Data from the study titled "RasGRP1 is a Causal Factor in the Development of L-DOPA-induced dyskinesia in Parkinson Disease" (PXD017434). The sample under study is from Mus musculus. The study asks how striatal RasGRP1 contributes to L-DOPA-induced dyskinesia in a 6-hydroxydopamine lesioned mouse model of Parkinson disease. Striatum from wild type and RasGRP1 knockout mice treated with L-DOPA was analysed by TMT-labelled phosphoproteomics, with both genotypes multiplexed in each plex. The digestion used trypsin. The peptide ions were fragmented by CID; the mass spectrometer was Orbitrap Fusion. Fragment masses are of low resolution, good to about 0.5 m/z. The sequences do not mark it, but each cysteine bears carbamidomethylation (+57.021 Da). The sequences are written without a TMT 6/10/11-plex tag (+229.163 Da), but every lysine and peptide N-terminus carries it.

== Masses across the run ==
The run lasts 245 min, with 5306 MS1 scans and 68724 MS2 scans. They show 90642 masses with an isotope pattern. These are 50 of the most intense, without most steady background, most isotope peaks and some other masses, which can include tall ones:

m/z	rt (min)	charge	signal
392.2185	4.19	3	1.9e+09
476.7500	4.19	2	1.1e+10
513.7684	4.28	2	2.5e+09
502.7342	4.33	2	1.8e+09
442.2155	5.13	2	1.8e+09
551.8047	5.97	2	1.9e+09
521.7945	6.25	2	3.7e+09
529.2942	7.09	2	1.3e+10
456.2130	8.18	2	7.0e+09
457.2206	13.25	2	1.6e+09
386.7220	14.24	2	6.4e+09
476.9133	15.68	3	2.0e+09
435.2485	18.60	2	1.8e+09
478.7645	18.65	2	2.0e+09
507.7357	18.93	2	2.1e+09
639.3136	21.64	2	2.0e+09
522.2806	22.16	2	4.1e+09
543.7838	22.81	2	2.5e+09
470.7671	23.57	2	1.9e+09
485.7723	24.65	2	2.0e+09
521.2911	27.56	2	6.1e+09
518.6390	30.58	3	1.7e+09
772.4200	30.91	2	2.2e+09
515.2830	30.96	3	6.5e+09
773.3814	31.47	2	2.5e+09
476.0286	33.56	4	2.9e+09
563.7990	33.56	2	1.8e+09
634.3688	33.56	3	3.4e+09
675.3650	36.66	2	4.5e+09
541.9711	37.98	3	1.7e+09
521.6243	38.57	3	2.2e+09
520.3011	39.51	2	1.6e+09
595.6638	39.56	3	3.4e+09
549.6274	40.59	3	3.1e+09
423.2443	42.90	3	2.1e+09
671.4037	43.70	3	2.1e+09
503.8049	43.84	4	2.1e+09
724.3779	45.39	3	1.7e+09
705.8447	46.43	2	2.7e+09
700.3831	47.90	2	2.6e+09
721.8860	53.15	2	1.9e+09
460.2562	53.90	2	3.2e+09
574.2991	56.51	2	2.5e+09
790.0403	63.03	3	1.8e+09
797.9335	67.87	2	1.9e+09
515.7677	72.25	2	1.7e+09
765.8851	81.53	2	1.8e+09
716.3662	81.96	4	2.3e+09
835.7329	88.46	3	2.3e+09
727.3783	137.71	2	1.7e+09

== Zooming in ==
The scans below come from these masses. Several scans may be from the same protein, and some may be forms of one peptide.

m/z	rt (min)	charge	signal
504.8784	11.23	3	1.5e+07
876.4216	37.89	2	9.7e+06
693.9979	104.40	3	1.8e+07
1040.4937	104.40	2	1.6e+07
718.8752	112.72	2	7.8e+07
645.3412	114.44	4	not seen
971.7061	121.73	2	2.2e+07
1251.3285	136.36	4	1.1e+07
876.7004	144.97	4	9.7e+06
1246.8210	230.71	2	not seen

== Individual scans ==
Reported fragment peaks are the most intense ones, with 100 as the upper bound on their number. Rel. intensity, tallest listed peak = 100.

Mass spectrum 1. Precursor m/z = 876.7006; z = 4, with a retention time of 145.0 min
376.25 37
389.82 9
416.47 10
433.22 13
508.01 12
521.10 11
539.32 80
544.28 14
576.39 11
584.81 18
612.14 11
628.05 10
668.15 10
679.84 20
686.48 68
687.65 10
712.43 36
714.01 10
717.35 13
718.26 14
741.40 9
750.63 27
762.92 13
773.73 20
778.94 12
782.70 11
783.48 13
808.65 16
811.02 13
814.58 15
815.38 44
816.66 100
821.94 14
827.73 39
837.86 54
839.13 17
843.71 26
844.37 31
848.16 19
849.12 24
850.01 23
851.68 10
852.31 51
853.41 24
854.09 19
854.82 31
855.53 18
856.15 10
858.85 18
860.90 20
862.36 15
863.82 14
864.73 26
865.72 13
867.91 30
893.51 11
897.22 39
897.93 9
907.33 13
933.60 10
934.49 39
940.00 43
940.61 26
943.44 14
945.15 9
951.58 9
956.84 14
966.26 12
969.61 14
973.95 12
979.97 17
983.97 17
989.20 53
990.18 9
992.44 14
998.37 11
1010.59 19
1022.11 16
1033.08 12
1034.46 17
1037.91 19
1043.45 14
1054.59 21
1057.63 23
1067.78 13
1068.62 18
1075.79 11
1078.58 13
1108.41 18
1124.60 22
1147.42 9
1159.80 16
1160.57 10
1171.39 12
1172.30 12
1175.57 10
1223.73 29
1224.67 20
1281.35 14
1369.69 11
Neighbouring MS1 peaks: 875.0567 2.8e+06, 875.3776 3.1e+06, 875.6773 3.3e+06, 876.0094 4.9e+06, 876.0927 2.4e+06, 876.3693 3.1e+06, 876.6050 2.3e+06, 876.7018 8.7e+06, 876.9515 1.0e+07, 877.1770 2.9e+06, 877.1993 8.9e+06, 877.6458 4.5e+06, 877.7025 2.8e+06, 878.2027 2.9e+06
ID: RYSDKY(ph)NVPISSADIAQNQEFYK (less likely); RYSDKYNVPISS(ph)ADIAQNQEFYK (less likely); RY(ph)SDKYNVPISSADIAQNQEFYK (less likely); RYSDKYNVPIS(ph)SADIAQNQEFYK (less likely)
Assignments for the leading candidate:
816.66	b17+++
539.32	y2
686.48	y3
989.20	b21+++
815.38	y4
897.22	b19+++
376.25	y1
712.43	b14+++
854.82	b18+++
1057.63	y6
1124.60	b15++
1010.59	b13++
1281.35	b18++
821.94	y12++
943.44	y5
1369.69	y9
687.65	y3 13C

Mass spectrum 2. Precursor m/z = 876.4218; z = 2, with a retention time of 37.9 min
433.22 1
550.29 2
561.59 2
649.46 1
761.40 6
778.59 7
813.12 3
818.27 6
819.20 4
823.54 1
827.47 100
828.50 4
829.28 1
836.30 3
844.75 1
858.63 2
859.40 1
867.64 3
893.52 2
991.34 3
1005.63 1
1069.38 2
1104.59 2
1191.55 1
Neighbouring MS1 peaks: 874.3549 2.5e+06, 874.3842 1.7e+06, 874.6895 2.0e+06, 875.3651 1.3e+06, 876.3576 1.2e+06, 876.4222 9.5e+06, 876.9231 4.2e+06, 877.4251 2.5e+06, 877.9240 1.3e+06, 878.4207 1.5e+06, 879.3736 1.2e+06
ID: HNS(ph)VEDAEQGK (almost certain)
Assignments:
827.47	prec-H3PO4++
778.59	b5-H3PO4
761.40	y5
867.64	prec-H2O++
991.34	b6
893.52	b6-H3PO4
1104.59	y8
550.29	b3-H3PO4
561.59	y3
433.22	y2
649.46	b4-H3PO4
1191.55	b8

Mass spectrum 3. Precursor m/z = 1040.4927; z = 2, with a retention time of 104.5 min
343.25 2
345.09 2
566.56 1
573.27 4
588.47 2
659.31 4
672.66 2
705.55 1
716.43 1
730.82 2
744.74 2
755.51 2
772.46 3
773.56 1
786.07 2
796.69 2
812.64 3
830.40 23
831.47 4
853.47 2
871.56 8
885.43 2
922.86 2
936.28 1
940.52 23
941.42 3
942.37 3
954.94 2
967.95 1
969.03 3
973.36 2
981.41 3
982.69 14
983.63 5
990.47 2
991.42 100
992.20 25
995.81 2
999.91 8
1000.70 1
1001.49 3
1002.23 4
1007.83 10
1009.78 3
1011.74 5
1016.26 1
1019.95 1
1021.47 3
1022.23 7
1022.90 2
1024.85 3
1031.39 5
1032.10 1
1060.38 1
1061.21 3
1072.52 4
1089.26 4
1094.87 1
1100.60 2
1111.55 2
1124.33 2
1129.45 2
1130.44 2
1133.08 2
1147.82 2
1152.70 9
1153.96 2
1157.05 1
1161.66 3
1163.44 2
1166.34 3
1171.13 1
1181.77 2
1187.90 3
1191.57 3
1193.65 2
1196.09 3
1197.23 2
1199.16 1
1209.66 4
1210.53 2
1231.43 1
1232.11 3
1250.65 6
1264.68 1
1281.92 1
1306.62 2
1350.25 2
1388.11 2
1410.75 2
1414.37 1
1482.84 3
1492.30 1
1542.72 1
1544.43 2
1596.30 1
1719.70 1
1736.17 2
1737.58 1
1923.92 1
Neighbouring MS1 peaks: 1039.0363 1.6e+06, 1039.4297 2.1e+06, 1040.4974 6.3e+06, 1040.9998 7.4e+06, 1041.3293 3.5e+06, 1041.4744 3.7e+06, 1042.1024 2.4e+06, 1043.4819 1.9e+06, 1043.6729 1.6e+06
ID: DGGEALVS(ph)PDGTVTEAPR (almost certain)
Assignments:
991.42	prec-H3PO4++
940.52	b8-H3PO4
830.40	y8
1152.70	b10-H3PO4
871.56	b7
1250.65	b10
573.27	y5
659.31	b5
831.47	y8 13C
1191.57	y11-H2O
941.42	b8-H3PO4 13C
772.46	b6
853.47	b7-H2O
343.25	y3
1111.55	y11-H3PO4

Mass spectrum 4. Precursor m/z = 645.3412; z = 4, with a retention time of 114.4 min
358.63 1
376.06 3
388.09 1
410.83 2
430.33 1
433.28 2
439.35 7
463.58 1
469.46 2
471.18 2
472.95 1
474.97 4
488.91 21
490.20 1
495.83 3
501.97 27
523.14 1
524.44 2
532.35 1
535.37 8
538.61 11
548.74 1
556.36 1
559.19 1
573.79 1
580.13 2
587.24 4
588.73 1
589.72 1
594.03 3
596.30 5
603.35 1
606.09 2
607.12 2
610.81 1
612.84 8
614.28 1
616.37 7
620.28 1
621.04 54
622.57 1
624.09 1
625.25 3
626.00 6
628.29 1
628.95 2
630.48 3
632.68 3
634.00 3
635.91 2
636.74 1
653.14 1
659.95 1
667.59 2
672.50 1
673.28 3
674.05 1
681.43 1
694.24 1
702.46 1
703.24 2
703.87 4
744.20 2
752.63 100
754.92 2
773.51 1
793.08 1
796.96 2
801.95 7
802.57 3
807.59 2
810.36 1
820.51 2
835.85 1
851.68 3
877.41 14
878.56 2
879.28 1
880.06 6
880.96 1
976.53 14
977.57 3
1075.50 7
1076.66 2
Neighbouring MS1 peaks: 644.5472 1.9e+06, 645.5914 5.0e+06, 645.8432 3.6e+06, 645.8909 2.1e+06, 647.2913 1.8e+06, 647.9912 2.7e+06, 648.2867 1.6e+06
ID: QIDSFGVVPESGSLKS(ph)PHR (highly likely); QIDSFGVVPESGS(ph)LKSPHR (less likely)
Assignments for the leading candidate:
752.63	y11++
621.04	prec-H3PO4++++
501.97	y11+++
488.91	b7++
976.53	b7
877.41	b6
538.61	b8++
1075.50	b8
801.95	y12++
880.06	y14++
474.97	y6-H3PO4++
977.57	b7 13C
851.68	y13++
673.28	b4
878.56	b6 13C
1076.66	b8 13C

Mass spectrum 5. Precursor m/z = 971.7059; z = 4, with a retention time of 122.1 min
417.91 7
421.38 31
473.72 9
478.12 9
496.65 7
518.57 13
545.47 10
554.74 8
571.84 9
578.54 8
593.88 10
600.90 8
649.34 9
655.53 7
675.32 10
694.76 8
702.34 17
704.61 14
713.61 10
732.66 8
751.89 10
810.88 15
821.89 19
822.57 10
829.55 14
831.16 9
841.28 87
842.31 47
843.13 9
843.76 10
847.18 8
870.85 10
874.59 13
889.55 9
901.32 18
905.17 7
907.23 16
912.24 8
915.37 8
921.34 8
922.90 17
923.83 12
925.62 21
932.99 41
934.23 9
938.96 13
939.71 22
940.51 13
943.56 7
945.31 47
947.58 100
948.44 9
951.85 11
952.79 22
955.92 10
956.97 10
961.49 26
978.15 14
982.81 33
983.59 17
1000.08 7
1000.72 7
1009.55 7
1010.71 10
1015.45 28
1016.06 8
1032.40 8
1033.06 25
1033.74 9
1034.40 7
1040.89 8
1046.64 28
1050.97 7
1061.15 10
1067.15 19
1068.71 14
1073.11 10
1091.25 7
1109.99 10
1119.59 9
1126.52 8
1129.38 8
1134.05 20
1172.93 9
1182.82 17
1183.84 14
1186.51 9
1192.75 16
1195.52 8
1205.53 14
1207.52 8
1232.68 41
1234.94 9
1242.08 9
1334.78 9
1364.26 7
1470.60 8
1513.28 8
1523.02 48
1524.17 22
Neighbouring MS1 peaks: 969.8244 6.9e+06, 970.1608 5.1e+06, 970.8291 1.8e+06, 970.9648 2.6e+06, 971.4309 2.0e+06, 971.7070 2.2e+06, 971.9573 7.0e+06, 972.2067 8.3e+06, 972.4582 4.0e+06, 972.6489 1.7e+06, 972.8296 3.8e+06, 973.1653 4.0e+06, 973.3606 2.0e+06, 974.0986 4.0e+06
ID: unidentified

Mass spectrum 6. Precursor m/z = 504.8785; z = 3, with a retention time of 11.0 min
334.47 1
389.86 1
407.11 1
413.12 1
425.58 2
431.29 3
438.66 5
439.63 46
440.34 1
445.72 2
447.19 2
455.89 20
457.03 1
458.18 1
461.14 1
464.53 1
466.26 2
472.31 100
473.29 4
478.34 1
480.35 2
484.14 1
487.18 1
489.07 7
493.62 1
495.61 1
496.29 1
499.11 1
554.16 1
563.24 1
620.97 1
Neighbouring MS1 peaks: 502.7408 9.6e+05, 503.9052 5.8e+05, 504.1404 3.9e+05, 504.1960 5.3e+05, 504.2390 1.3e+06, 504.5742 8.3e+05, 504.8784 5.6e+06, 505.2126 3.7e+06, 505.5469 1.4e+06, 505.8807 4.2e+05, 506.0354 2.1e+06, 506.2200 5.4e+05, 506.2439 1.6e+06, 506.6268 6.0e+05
ID: unassigned

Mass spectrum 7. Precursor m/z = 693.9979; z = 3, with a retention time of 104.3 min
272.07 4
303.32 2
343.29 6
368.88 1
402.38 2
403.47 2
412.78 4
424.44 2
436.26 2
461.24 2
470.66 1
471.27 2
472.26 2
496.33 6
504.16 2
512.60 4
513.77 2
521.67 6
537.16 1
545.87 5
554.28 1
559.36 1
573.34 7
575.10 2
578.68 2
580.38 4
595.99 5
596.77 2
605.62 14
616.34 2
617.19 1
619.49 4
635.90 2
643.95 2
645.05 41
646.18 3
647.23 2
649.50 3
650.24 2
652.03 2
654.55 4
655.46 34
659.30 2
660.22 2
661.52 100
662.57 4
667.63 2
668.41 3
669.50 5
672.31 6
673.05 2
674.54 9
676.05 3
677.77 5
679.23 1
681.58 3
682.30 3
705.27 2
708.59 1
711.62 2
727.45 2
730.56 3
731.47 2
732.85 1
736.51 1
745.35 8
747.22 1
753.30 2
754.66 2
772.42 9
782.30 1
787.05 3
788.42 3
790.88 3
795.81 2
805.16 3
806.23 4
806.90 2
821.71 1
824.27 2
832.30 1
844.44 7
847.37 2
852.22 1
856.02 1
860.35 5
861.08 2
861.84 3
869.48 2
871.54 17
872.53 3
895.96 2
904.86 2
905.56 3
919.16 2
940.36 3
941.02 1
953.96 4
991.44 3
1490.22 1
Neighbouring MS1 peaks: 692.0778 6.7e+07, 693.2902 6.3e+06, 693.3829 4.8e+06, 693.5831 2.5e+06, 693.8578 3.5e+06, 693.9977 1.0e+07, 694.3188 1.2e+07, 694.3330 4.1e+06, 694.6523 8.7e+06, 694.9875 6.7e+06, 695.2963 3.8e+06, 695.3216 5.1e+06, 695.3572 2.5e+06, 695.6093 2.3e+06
The same neutral mass as scan 3, in a different charge state and at about the same time. Shared peaks include scan 3's b5, b6, b7, y3 and y5.
ID: DGGEALVS(ph)PDGTVTEAPR (highly likely)
Assignments:
661.52	prec-H3PO4+++
871.54	b7
605.62	b11-H3PO4++ or y11++
772.42	b6
745.35	b13-H2O++
573.34	y5
672.31	y6
343.29	y3
790.88	y16-H3PO4++
872.53	b7 13C
659.30	b5

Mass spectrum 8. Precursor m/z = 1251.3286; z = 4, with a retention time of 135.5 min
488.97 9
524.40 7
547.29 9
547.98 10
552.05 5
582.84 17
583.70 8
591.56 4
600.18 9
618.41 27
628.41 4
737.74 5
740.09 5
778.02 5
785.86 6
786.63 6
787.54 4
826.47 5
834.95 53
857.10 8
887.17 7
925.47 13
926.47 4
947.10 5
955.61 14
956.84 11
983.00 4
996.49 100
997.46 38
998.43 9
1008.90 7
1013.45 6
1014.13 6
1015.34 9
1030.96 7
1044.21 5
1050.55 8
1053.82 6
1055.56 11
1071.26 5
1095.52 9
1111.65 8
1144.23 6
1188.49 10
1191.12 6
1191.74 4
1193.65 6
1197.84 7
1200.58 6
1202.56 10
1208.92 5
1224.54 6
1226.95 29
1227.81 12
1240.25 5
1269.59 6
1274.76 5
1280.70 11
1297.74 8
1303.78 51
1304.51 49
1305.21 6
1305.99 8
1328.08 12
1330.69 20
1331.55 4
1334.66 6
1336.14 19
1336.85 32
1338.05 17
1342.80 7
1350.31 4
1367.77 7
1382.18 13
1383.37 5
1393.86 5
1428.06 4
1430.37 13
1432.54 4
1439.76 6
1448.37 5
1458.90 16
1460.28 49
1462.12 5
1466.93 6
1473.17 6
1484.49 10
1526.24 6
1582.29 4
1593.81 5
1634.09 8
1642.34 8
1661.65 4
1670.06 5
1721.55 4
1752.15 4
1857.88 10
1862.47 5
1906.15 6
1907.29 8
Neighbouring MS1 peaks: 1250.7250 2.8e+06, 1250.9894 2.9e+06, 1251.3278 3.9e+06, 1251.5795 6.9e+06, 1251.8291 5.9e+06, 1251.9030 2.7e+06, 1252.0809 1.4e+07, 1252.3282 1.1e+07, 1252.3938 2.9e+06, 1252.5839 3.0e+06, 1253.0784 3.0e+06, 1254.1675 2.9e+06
ID: TASEPPLAPPVS(ph)EEEDEEEEEEEDDNEPPPVIAPRPEHTK (more likely than not); TASEPPLAPPVSEEEDEEEEEEEDDNEPPPVIAPRPEHT(ph)K (less likely)
Assignments for the leading candidate:
996.49	y6 or b8
834.95	y13++
1303.78	y32-H3PO4+++ or y31+++
1226.95	prec-H3PO4++++
618.41	b4
582.84	y8++
925.47	b7
600.18	b4-H2O
547.29	y7++ or b9++
1393.86	y22++
926.47	b7 13C

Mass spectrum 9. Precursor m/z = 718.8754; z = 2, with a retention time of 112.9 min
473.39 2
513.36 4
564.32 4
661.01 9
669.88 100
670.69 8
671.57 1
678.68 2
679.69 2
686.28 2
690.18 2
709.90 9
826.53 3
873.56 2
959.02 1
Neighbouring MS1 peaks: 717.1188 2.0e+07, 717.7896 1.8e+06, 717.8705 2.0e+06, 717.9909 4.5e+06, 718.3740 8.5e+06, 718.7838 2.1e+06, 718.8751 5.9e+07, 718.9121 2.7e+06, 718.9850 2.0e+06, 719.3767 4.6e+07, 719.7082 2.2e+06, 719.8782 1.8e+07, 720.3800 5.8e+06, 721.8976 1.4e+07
ID: TLS(ph)FDTSK (highly likely); T(ph)LSFDTSK (less likely)
Assignments for the leading candidate:
669.88	prec-H3PO4++
709.90	prec-H2O++
513.36	b3-H3PO4
564.32	y3
826.53	y5
873.56	b5
679.69	y4

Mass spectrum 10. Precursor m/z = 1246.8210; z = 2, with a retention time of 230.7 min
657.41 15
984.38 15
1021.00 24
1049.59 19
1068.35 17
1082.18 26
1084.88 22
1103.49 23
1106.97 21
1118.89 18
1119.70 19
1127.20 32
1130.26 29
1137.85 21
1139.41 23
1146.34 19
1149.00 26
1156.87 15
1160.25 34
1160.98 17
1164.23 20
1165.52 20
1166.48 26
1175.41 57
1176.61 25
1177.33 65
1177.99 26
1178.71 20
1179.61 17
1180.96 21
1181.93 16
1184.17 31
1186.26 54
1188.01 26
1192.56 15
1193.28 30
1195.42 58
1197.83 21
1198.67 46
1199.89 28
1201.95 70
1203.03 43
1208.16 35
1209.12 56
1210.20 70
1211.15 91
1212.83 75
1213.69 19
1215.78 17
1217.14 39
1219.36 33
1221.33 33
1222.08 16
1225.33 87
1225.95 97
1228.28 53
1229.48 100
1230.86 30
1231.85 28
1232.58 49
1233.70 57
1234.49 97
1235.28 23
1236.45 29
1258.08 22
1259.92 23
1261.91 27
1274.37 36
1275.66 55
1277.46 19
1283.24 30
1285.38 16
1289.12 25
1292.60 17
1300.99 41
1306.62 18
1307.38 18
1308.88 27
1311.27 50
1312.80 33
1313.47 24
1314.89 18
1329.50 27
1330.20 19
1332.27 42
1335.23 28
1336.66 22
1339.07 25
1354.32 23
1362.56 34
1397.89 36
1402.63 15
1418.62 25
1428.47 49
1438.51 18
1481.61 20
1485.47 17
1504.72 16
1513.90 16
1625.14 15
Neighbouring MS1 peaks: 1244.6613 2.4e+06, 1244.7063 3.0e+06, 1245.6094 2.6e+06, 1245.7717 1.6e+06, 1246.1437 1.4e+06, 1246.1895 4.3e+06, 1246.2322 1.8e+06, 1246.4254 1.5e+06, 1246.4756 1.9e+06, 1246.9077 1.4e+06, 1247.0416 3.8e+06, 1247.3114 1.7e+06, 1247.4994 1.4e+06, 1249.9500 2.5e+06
ID: no peptide assigned

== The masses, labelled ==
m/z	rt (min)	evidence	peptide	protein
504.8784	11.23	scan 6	unassigned	-
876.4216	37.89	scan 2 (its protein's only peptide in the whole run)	HNS(ph)VEDAEQGK	Kctd4 (rests on one peptide)
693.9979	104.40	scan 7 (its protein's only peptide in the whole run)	DGGEALVS(ph)PDGTVTEAPR	Ahcyl2 (rests on one peptide)
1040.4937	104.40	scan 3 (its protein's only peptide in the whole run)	DGGEALVS(ph)PDGTVTEAPR	Ahcyl2 (rests on one peptide)
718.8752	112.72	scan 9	TLS(ph)FDTSK (site uncertain)	Rab11fip2
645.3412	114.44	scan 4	QIDSFGVVPESGSLKS(ph)PHR (site uncertain)	Rab11fip2
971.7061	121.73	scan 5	unassigned	-
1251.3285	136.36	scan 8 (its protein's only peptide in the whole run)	TASEPPLAPPVS(ph)EEEDEEEEEEEDDNEPPPVIAPRPEHTK (site uncertain)	Pak3 (rests on one peptide)
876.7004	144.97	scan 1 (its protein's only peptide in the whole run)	RYSDKY(ph)NVPISSADIAQNQEFYK (site uncertain)	Foxp1 (rests on one peptide)
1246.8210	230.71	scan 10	unassigned	-

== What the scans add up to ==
- Scans 4 and 9: 2 peptides of Rab11 family-interacting protein 2 (Rab11fip2, G3XA57). These scans cover residues 255-273 and 275-282 of its 512 residues.